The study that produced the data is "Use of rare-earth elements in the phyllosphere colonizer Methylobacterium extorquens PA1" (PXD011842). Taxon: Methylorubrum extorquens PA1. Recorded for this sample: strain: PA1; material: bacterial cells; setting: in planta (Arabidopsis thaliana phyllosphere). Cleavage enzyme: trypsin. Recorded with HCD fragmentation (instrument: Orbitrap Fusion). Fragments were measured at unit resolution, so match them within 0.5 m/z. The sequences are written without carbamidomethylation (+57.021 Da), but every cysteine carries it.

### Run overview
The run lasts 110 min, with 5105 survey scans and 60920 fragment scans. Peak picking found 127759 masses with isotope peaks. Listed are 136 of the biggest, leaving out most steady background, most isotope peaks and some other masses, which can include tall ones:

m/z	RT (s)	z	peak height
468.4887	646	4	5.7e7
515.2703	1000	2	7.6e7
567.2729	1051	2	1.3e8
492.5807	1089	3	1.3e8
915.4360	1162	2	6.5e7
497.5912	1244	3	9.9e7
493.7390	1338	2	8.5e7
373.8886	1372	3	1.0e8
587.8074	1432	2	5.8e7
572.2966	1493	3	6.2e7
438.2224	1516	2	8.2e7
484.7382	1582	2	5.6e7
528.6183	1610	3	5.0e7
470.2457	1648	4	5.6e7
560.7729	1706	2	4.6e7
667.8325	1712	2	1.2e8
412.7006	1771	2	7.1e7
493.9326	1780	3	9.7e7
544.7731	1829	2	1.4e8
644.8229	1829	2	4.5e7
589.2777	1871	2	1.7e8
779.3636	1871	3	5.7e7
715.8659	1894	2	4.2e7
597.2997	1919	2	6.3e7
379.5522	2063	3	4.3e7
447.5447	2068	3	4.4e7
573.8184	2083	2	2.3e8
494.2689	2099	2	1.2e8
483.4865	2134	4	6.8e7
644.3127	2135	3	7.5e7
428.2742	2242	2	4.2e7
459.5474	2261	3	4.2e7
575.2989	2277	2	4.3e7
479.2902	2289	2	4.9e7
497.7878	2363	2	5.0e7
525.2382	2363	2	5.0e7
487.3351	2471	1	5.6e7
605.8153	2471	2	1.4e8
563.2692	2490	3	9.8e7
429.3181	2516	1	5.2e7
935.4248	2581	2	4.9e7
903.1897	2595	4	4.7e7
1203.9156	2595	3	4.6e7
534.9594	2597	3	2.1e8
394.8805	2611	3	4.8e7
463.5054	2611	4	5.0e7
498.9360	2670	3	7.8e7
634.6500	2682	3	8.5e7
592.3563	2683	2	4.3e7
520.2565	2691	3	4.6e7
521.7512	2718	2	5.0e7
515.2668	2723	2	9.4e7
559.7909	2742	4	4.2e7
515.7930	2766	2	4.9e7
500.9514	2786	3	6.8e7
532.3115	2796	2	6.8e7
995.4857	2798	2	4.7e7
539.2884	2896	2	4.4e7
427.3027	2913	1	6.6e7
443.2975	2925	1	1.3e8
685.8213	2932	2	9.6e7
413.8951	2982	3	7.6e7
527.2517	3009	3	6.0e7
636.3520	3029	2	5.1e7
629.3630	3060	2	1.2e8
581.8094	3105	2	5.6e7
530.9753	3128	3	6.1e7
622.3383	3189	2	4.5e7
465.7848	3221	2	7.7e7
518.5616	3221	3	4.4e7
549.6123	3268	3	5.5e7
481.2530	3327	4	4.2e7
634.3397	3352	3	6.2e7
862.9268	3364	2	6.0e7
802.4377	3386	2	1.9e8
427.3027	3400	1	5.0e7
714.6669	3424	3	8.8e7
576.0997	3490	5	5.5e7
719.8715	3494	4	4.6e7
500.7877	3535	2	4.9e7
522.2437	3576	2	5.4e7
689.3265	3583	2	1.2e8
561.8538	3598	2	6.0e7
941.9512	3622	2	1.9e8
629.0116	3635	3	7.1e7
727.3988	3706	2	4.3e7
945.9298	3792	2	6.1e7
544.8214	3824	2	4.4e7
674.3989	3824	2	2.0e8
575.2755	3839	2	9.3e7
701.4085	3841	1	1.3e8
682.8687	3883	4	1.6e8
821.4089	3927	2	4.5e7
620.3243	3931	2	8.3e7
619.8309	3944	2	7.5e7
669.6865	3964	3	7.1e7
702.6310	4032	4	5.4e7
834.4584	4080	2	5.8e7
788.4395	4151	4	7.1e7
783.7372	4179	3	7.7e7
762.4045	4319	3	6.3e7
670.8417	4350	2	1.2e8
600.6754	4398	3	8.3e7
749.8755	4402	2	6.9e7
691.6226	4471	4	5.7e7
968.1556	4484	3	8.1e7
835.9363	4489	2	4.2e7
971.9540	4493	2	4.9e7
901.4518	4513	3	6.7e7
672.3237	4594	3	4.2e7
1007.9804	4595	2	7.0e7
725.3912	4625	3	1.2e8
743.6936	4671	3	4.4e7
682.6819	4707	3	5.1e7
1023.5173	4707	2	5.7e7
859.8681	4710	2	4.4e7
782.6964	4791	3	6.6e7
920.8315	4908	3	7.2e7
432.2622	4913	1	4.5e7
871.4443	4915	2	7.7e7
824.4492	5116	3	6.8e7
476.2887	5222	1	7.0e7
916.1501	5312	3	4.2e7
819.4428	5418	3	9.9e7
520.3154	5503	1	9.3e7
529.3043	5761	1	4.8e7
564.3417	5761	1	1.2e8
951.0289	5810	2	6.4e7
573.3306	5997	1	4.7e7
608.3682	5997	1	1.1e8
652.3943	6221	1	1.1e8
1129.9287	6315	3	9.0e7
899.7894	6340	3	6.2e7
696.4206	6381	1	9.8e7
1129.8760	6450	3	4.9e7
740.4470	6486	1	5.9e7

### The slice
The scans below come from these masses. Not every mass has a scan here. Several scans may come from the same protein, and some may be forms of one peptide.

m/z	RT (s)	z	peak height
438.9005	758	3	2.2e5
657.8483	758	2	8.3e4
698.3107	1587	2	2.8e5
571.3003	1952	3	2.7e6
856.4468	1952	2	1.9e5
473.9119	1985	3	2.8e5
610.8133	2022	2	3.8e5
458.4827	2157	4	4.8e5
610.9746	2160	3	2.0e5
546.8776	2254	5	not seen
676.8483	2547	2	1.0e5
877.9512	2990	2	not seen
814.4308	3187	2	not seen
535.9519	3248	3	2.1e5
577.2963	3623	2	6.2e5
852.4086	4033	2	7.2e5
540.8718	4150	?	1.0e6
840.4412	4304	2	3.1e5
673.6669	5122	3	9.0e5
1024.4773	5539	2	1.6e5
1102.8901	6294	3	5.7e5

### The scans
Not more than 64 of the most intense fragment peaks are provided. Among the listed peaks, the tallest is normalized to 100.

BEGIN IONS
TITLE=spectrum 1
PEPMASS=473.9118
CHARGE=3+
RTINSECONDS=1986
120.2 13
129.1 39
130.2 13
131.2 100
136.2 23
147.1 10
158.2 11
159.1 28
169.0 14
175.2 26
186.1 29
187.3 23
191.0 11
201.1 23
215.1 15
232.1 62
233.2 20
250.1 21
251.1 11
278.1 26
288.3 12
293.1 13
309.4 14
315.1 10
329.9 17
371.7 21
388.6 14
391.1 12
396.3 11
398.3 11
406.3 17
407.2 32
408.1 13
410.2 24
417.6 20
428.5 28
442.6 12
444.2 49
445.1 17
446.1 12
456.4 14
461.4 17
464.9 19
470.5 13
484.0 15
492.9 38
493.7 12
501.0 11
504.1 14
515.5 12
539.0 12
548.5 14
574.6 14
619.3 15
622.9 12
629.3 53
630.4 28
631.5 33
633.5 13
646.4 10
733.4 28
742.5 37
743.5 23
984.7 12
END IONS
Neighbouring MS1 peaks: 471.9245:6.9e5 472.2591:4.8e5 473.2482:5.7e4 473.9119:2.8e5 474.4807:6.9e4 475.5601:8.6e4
Suggested sequence: SANYEIIGKPDGR
Probability: 0.99
Source protein: Bacteriochlorophyllide reductase iron protein subunit BchX (bchX, A0A2N9AQQ0, Methylorubrum extorquens)
What each peak is:
a(2)	131.2
immonium Y	136.2
b(2)	159.1
y(1)	175.2
y(2)-NH3	215.1
y(2)	232.1
y(6) 2+	315.1
y(7) 2+	371.7
b(7) 2+	396.3
y(8) 2+	428.5
y(4)	444.2
y(4) M+1	445.1
y(9) 2+	492.9
y(10) 2+	574.6
y(6)	629.3
y(6) M+1	630.4
y(11) 2+	631.5
y(7)	742.5
y(7) M+1	743.5
y(9)	984.7

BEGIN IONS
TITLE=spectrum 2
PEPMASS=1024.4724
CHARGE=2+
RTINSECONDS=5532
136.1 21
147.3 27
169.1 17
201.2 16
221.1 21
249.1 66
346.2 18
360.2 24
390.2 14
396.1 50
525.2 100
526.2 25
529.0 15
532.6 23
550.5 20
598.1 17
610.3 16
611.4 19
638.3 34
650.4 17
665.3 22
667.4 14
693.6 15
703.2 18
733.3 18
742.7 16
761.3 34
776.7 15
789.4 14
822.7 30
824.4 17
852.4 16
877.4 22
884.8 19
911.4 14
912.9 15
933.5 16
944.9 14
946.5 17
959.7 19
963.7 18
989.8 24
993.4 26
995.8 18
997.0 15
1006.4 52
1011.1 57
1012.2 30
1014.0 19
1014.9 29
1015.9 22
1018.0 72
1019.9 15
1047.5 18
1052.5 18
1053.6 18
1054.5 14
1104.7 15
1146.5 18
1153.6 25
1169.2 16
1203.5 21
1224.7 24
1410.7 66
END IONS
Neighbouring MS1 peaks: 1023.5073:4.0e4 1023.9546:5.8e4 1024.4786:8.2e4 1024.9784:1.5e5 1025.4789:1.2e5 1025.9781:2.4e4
Suggested sequence: [-17.0265]-QHFELGEATGLMDFEAAAK
Probability: 0.99
Source protein: Serine--tRNA ligase (serS, A9VY49, Methylorubrum extorquens)
What each peak is:
y(2)-NH3	201.2
a(2)	221.1
b(2)	249.1
y(4)	360.2
b(3)	396.1
b(4)	525.2
b(4) M+1	526.2
a(5)	610.3
b(5)	638.3
a(6)	667.4
b(7)	824.4
b(8)-H2O	877.4
y(10)	1052.5
y(11)	1153.6
y(12)	1224.7
y(14)	1410.7

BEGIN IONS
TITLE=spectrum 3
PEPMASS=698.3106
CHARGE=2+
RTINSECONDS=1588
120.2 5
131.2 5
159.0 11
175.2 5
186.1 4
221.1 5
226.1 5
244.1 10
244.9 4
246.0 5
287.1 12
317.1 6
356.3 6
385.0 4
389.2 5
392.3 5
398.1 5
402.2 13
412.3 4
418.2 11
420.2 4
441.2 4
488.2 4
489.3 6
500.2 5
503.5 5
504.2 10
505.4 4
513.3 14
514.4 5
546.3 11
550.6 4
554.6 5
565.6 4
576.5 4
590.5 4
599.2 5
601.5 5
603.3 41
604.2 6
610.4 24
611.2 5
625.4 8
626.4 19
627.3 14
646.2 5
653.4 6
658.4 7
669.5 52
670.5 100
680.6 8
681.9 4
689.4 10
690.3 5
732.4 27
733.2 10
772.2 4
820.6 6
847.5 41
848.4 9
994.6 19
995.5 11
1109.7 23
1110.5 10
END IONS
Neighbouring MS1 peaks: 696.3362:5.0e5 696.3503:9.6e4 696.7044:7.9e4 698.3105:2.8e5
Suggested sequence: TGQDFDEGGATAAR
Probability: 0.99
Source protein: Anhydro-N-acetylmuramic acid kinase (anmK, B7KT22, Methylorubrum extorquens)
What each peak is:
immonium F	120.2
a(2)	131.2
b(2)	159.0
y(1)	175.2
b(3)	287.1
y(3)	317.1
b(4)	402.2
y(4)	418.2
y(5)	489.3
y(6)	546.3
y(7)	603.3
y(7) M+1	604.2
y(12)-H2O 2+	610.4
b(6)-H2O	646.2
precursor-H2O 2+	689.4
y(8)	732.4
y(8) M+1	733.2
y(9)	847.5
y(9) M+1	848.4
y(10)	994.6
y(10) M+1	995.5
y(11)	1109.7
y(11) M+1	1110.5

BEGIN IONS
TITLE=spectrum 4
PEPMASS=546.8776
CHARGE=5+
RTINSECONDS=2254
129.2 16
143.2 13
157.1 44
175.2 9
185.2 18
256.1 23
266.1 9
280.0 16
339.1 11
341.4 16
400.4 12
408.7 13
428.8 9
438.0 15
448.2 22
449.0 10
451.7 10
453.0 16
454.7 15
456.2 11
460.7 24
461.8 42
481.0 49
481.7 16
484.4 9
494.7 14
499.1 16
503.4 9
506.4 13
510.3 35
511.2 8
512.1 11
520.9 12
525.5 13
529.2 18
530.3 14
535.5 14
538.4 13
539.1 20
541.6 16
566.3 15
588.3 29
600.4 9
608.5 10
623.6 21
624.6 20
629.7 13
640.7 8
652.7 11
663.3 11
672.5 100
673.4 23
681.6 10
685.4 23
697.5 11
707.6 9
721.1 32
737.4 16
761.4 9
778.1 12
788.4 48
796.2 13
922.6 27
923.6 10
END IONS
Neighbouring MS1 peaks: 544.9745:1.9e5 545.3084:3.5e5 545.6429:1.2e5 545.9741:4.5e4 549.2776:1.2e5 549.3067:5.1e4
Suggested sequence: LAAIPNRPKDDVPPGADEHGNVEYR
Probability: 0.98
Source protein: Serine--tRNA ligase (serS, A9VY49, Methylorubrum extorquens)
What each peak is:
a(2) or y(1)-H2O	157.1
y(1)	175.2
b(2)	185.2
b(3)	256.1
y(13) 3+	481.0
y(4)	566.3
y(5)-NH3 or y(12)-H2O 2+	663.3
y(12) 2+	672.5
y(13) 2+	721.1
y(6)	737.4
y(21) 3+	788.4

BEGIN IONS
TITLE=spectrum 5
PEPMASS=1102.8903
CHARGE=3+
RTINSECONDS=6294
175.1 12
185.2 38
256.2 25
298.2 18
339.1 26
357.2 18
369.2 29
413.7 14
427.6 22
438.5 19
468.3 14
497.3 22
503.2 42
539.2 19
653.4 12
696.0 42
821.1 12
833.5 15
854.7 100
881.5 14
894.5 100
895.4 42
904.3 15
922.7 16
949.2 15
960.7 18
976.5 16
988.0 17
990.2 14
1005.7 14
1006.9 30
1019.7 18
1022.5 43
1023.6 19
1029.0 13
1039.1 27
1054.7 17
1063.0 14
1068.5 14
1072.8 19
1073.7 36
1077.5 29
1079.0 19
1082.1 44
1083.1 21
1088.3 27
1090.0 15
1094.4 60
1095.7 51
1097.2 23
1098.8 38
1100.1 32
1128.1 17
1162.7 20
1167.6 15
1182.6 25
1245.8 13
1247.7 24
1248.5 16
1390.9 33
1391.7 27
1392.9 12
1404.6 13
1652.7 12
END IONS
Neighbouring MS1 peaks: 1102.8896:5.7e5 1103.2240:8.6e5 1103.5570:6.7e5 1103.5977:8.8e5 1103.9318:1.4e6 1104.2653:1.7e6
Suggested sequence: ALIAVMENYQNPDGSVTIPSALQPYMGGLTR
Probability: 0.90
Source protein: Serine--tRNA ligase (serS, A9VY49, Methylorubrum extorquens)
What each peak is:
y(1)	175.1
b(2)	185.2
b(3)	298.2
b(4)	369.2
b(5)	468.3
y(5)	503.2
y(13) 2+	696.0
y(8)	894.5
y(8) M+1	895.4
b(9)	1005.7
y(9)	1022.5
y(9) M+1	1023.6
precursor-H2O 3+	1097.2
b(11)	1247.7
y(13)	1390.9
y(13) M+1	1391.7

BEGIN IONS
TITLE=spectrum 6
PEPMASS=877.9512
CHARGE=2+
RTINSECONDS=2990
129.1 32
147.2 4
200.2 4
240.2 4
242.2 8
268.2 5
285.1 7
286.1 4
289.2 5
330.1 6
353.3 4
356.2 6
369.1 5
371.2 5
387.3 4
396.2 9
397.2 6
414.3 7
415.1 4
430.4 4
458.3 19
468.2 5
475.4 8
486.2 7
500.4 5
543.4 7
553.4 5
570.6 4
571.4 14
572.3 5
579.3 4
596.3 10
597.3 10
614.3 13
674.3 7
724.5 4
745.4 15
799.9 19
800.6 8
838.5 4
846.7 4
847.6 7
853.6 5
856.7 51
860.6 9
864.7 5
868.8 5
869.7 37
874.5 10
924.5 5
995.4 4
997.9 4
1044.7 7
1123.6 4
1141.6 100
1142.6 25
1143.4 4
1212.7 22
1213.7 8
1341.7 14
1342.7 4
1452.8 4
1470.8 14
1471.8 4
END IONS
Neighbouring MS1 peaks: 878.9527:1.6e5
Suggested sequence: [+43.0058]-LKEEAPGLEAAQGEAAK
Probability: 0.85
Source protein: Serine--tRNA ligase (serS, A9VY49, Methylorubrum extorquens)
What each peak is:
a(1)	129.1
y(1)	147.2
y(2)-H2O	200.2
b(2)-NH3	268.2
b(2)	285.1
y(3)	289.2
b(3)-H2O	396.2
b(3)	414.3
y(5)-NH3	458.3
y(5)	475.4
b(4)	543.4
y(12) 2+	571.4
b(5)-H2O	596.3
b(5)-NH3	597.3
b(5)	614.3
y(7)	674.3
y(8)	745.4
y(16) 2+	799.9
a(8)	853.6
y(9)	874.5
y(11)	1044.7
y(12)-H2O	1123.6
y(12)	1141.6
y(12) M+1	1142.6
y(13)	1212.7
y(13) M+1	1213.7
y(14)	1341.7
y(14) M+1	1342.7
y(15)-H2O	1452.8
y(15)	1470.8
y(15) M+1	1471.8

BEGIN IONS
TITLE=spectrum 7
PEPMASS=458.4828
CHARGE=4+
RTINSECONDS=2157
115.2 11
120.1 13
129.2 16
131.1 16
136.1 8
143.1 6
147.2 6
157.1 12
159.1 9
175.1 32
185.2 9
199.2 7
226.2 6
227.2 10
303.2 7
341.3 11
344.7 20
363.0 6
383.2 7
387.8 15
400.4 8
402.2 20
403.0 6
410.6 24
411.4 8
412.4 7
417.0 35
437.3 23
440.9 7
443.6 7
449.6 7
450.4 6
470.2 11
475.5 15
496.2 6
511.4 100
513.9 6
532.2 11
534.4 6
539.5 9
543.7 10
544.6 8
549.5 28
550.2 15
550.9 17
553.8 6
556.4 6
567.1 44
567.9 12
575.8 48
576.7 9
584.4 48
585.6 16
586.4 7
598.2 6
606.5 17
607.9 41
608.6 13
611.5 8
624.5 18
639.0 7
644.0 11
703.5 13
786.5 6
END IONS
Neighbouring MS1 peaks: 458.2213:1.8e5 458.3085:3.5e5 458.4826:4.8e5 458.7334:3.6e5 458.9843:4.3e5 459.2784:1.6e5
Suggested sequence: AIRENPEAFDRDLER
Probability: 0.99
Source protein: Serine--tRNA ligase (serS, A9VY49, Methylorubrum extorquens)
What each peak is:
immonium F	120.1
a(2) or y(1)-H2O	157.1
y(1)	175.1
b(2)	185.2
y(5) 2+	344.7
y(6) 2+	402.2
y(3)	417.0
b(4)	470.2
y(8) 2+	511.4
y(4)	532.2
y(9) 2+	575.8
b(5)	584.4
y(10) 2+	624.5

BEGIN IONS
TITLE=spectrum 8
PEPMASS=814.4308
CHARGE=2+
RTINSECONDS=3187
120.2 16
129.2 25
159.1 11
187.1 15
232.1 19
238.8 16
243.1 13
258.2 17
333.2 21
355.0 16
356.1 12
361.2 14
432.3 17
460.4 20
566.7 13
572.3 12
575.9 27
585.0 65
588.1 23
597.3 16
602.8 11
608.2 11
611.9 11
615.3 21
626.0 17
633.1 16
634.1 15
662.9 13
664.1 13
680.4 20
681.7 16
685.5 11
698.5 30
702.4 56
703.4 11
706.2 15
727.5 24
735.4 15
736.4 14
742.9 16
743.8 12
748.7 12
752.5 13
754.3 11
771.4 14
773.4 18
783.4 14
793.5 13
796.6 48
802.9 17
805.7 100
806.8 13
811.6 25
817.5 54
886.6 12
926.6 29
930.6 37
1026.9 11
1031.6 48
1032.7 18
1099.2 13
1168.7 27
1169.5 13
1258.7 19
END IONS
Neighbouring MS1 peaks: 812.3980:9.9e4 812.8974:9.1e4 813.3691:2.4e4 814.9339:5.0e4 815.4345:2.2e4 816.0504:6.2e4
Suggested sequence: GVGFVHTLN[+0.9840]GSGVAVGR
Probability: 0.98
Source protein: Serine--tRNA ligase (serS, A9VY49, Methylorubrum extorquens)
What each peak is:
immonium F	120.2
a(2)	129.2
y(2)	232.1
b(4)	361.2
b(5)	460.4
y(12) 2+	585.0
b(6)	597.3
b(7)-H2O	680.4
y(8)-NH3	685.5
b(7)	698.5
y(8)	702.4
y(8) M+1	703.4
b(16) 2+ or y(15)-H2O 2+	727.5
b(8)-H2O	793.5
precursor-H2O 2+	805.7
b(8)	811.6
y(9)	817.5
b(9)	926.6
y(10)	930.6
y(11)	1031.6
y(11) M+1	1032.7
y(12)	1168.7

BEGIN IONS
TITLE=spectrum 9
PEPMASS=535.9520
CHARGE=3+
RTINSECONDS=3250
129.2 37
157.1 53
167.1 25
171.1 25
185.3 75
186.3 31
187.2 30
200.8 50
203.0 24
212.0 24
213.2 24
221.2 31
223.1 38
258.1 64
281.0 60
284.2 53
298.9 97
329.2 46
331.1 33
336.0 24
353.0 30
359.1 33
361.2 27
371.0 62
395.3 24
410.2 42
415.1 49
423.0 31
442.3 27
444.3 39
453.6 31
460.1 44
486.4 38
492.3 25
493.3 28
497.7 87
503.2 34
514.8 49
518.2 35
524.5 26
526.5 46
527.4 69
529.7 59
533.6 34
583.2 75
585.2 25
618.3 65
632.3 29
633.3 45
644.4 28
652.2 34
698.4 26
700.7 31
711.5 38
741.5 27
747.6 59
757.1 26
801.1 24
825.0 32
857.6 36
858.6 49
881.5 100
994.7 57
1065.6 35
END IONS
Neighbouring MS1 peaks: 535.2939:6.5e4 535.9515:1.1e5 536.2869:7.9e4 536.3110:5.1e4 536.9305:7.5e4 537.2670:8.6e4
Suggested sequence: LAGEAVAIGDVCFKR
Probability: 0.90
Source protein: Bacteriochlorophyllide reductase iron protein subunit BchX (bchX, A0A2N9AQQ0, Methylorubrum extorquens)
What each peak is:
a(2) or y(1)-H2O	157.1
b(2)-H2O	167.1
b(2)	185.3
b(5)	442.3
y(8) 2+	497.7
y(9)-H2O 2+	524.5
y(9) 2+	533.6
y(10) 2+	583.2
y(11) 2+	618.3
y(13) 2+	711.5
y(7)	881.5
y(8)	994.7
y(9)	1065.6

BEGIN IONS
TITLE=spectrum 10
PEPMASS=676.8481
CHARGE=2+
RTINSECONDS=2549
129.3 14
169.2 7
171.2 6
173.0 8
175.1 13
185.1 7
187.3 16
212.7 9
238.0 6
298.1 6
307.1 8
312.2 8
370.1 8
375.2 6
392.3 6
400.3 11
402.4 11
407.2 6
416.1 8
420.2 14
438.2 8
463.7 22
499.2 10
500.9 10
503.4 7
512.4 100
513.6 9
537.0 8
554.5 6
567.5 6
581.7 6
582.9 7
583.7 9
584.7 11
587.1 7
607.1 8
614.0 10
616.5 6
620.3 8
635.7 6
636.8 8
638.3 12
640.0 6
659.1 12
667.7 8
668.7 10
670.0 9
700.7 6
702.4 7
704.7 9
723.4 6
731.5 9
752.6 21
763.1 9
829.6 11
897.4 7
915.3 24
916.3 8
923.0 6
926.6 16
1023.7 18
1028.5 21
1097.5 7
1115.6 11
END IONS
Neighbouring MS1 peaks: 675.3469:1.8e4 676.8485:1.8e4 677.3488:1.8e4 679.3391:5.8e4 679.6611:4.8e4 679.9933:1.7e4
Suggested sequence: LTDPPGLCPGPTK
Probability: 0.99
Source protein: NAD(P)/FAD-dependent oxidoreductase (KEC54_23430, A0AAX3WFI6, Methylorubrum extorquens)
What each peak is:
y(1)-H2O	129.3
a(2)	187.3
b(3)-H2O	312.2
y(4)	402.4
y(5)	499.2
y(10) 2+	512.4
y(8)	829.6
y(9)	926.6
y(10)	1023.7

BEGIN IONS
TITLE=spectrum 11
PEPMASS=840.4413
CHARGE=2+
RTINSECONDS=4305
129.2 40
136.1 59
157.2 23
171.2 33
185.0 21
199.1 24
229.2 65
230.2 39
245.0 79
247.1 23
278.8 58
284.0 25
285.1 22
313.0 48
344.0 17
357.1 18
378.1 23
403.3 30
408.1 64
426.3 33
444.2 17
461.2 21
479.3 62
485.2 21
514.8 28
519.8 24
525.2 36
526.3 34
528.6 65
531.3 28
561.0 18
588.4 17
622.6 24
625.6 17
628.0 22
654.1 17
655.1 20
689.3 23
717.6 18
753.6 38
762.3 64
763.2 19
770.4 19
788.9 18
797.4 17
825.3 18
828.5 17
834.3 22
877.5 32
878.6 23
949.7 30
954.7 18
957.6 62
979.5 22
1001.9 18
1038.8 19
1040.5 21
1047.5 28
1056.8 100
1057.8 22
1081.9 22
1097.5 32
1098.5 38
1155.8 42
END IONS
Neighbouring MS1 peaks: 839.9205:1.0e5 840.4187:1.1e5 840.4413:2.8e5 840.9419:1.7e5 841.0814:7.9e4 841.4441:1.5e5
Suggested sequence: TSLTKPSLEVVYDEV
Probability: 0.99
Source protein: Bacteriochlorophyllide reductase iron protein subunit BchX (bchX, A0A2N9AQQ0, Methylorubrum extorquens)
What each peak is:
immonium Y	136.1
b(2)-H2O	171.2
y(2)	247.1
b(4)	403.3
y(4)	525.2
b(5)	531.3
b(13) 2+	717.6
b(8)	828.5
b(9)	957.6
b(10)	1056.8
b(10) M+1	1057.8
b(11)	1155.8

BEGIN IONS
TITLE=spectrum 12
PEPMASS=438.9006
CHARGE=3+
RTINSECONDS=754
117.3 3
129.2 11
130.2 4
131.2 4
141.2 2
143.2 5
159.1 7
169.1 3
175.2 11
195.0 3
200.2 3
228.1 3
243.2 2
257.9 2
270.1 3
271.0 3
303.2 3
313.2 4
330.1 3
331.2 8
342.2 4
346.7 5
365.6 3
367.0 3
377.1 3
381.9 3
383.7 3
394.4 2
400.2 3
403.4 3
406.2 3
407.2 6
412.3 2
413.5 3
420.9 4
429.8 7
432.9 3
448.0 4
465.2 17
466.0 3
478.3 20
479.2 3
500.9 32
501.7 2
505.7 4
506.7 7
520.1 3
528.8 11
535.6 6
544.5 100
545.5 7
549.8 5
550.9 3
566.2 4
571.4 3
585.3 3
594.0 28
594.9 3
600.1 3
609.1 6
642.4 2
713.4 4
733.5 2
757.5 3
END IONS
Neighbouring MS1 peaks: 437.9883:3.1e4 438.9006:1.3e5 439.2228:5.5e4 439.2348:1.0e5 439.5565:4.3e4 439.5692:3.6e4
Suggested sequence: GAVSAAQAAQERR
Probability: 0.99
Source protein: Serine--tRNA ligase (serS, A9VY49, Methylorubrum extorquens)
What each peak is:
b(2)	129.2
y(1)	175.2
b(3)	228.1
y(2)	331.2
y(8) 2+	465.2
y(9) 2+	500.9
y(10) 2+	544.5
b(7)	585.3
y(11) 2+	594.0

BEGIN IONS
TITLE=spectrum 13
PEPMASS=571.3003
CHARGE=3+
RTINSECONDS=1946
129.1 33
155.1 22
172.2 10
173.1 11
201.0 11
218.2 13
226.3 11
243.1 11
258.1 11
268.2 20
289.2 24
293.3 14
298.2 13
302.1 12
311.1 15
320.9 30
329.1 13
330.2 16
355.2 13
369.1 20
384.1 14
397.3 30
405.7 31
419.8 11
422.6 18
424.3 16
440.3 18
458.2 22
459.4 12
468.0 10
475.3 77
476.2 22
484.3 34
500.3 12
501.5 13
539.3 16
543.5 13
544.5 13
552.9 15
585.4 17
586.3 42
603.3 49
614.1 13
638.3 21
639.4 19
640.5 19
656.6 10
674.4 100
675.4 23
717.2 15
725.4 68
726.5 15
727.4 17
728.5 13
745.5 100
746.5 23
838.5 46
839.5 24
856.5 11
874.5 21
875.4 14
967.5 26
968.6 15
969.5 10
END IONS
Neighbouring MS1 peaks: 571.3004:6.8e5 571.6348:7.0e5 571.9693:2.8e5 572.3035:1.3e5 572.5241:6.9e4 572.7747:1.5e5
Relative to scan 6, the neutral mass is about 43.01 Da lighter. Shared peaks include scan 6's y(3), y(5), y(7), y(8) and y(9). Moved by the same mass: that scan's b(4) to 500.3.
Suggested sequence: LKEEAPGLEAAQGEAAK
Probability: 0.98
Source protein: Serine--tRNA ligase (serS, A9VY49, Methylorubrum extorquens)
What each peak is:
y(1)-H2O	129.1
y(2)	218.2
y(3)	289.2
b(8) 2+	419.8
y(5)-NH3	458.2
y(5)	475.3
y(5) M+1	476.2
b(9) 2+	484.3
b(4)	500.3
y(6)-NH3	586.3
y(6)	603.3
y(7)	674.4
y(7) M+1	675.4
b(7)	725.4
b(7) M+1	726.5
y(8)	745.5
y(8) M+1	746.5
b(8)	838.5
b(8) M+1	839.5
y(9)	874.5
y(9) M+1	875.4
b(9)	967.5
b(9) M+1	968.6

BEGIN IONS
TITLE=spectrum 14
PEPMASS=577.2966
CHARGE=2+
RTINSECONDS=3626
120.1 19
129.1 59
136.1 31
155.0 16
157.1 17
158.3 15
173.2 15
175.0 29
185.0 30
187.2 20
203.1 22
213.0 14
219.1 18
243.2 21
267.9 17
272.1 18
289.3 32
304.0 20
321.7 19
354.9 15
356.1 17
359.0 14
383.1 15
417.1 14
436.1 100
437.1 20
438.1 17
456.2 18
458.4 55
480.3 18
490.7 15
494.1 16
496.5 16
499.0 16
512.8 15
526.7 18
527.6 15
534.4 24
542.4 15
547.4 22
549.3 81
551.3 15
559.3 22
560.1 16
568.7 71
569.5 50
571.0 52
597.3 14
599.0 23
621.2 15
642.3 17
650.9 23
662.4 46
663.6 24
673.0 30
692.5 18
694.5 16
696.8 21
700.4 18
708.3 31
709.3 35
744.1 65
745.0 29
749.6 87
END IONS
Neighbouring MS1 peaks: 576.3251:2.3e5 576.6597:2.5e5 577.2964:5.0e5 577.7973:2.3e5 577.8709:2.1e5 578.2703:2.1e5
Suggested sequence: SDTTSLLFGGR
Probability: 0.99
Source protein: Bacteriochlorophyllide reductase iron protein subunit BchX (bchX, A0A2N9AQQ0, Methylorubrum extorquens)
What each peak is:
immonium F	120.1
y(1)-H2O	157.1
y(1) or a(2)	175.0
b(2)-H2O	185.0
b(2)	203.1
y(3)	289.3
b(3)	304.0
y(4)	436.1
y(4) M+1	437.1
y(5)	549.3
precursor-H2O 2+	568.7
y(6)	662.4
y(6) M+1	663.6
b(7)-H2O	700.4
y(7)	749.6

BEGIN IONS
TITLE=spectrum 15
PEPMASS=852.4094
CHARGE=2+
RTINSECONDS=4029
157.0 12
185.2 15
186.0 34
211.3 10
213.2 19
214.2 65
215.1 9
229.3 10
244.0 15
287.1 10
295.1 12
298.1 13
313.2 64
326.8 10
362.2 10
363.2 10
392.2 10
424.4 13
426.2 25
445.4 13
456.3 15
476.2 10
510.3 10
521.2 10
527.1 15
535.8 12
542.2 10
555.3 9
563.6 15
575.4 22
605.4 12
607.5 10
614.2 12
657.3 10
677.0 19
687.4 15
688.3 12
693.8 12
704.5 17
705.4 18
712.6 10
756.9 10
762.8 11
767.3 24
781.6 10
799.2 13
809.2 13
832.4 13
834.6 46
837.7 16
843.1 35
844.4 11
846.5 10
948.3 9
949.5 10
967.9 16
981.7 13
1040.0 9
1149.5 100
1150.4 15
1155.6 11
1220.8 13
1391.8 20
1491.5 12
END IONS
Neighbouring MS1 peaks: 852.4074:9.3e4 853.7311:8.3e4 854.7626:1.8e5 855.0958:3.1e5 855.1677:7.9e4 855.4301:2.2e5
Suggested sequence: NVVLEPATIEDMCGR
Probability: 0.99
Source protein: Bacteriochlorophyllide reductase iron protein subunit BchX (bchX, A0A2N9AQQ0, Methylorubrum extorquens)
What each peak is:
a(2)	186.0
b(2)	214.2
b(3)-H2O	295.1
b(3)	313.2
y(3)	392.2
b(4)	426.2
b(5)	555.3
y(10) 2+	575.4
b(7)-H2O	705.4
y(6)	767.3
precursor-H2O 2+	843.1
y(10)	1149.5
y(10) M+1	1150.4

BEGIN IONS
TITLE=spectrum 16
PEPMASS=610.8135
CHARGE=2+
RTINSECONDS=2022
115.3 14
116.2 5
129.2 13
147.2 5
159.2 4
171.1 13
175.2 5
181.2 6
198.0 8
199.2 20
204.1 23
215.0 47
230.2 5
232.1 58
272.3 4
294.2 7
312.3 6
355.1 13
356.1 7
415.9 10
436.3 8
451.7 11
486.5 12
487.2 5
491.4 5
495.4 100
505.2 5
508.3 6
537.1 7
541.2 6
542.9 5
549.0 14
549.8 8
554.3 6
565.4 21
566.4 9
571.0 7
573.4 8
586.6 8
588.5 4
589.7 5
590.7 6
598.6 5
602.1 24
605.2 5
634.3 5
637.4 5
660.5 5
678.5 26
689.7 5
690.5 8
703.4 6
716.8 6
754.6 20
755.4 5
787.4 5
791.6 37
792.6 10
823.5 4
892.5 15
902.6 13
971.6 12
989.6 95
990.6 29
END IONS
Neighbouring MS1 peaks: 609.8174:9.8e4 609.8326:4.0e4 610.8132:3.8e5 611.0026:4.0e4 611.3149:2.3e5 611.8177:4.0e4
Suggested sequence: ACPTIIETSTK
Probability: 0.99
Source protein: Bacteriochlorophyllide reductase iron protein subunit BchX (bchX, A0A2N9AQQ0, Methylorubrum extorquens)
What each peak is:
y(1)-H2O	129.2
y(1)	147.2
a(2)	204.1
y(2)-H2O	230.2
b(2)	232.1
y(4)	436.3
y(9)-H2O 2+	486.5
y(9) 2+	495.4
y(5)	565.4
y(5) M+1	566.4
precursor-H2O 2+	602.1
y(6)	678.5
y(7)	791.6
y(7) M+1	792.6
y(8)	892.5
y(9)-H2O	971.6
y(9)	989.6
y(9) M+1	990.6

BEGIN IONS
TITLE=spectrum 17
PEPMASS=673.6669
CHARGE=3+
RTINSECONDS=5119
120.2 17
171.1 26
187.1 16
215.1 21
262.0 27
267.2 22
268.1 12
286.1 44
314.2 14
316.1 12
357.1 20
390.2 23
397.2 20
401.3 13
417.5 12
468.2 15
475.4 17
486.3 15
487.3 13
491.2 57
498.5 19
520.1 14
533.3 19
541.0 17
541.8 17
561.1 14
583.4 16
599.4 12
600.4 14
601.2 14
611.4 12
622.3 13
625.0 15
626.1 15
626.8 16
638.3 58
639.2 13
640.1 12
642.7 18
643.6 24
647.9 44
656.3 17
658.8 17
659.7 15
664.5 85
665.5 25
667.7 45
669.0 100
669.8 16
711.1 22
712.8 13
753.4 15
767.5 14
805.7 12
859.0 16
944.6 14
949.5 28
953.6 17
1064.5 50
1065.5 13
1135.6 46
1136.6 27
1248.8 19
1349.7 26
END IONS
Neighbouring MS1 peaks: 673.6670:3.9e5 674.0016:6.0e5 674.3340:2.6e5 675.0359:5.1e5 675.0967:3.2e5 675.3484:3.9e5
Suggested sequence: no peptide assigned

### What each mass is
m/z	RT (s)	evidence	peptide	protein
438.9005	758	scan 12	GAVSAAQAAQERR	serS
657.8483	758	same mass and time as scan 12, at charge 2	GAVSAAQAAQERR	serS
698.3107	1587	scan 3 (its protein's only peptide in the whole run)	TGQDFDEGGATAAR	anmK (rests on one peptide)
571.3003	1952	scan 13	LKEEAPGLEAAQGEAAK	serS
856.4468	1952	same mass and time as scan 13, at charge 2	LKEEAPGLEAAQGEAAK	serS
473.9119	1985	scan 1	SANYEIIGKPDGR	bchX
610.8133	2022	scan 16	ACPTIIETSTK	bchX
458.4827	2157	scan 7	AIRENPEAFDRDLER	serS
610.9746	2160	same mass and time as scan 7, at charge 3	AIRENPEAFDRDLER	serS
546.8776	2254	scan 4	LAAIPNRPKDDVPPGADEHGNVEYR	serS
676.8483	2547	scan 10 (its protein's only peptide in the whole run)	LTDPPGLCPGPTK	NAD(P)/FAD-dependent oxidoreductase (A0AAX3WFI6) (rests on one peptide)
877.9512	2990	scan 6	[+43.0058]-LKEEAPGLEAAQGEAAK	serS
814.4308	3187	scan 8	GVGFVHTLN[+0.9840]GSGVAVGR	serS
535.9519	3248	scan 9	LAGEAVAIGDVCFKR	bchX
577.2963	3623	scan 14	SDTTSLLFGGR	bchX
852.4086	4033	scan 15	NVVLEPATIEDMCGR	bchX
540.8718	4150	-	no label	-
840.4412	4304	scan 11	TSLTKPSLEVVYDEV	bchX
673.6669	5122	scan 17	no label	-
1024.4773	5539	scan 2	[-17.0265]-QHFELGEATGLMDFEAAAK	serS
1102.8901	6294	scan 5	ALIAVMENYQNPDGSVTIPSALQPYMGGLTR	serS

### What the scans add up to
- Scans 1, 9, 11, 14, 15 and 16: 6 peptides of Bacteriochlorophyllide reductase iron protein subunit BchX (bchX, A0A2N9AQQ0, Methylorubrum extorquens). These scans cover residues 76-97, 100-114, 253-265 and 305-334 of its 334 residues.
- Scans 2, 4, 5, 6, 7, 8, 12 and 13: 7 peptides of Serine--tRNA ligase (serS, A9VY49, Methylorubrum extorquens). These scans cover residues 6-20, 39-51, 80-96, 102-126, 140-158 and 375-422 of its 428 residues.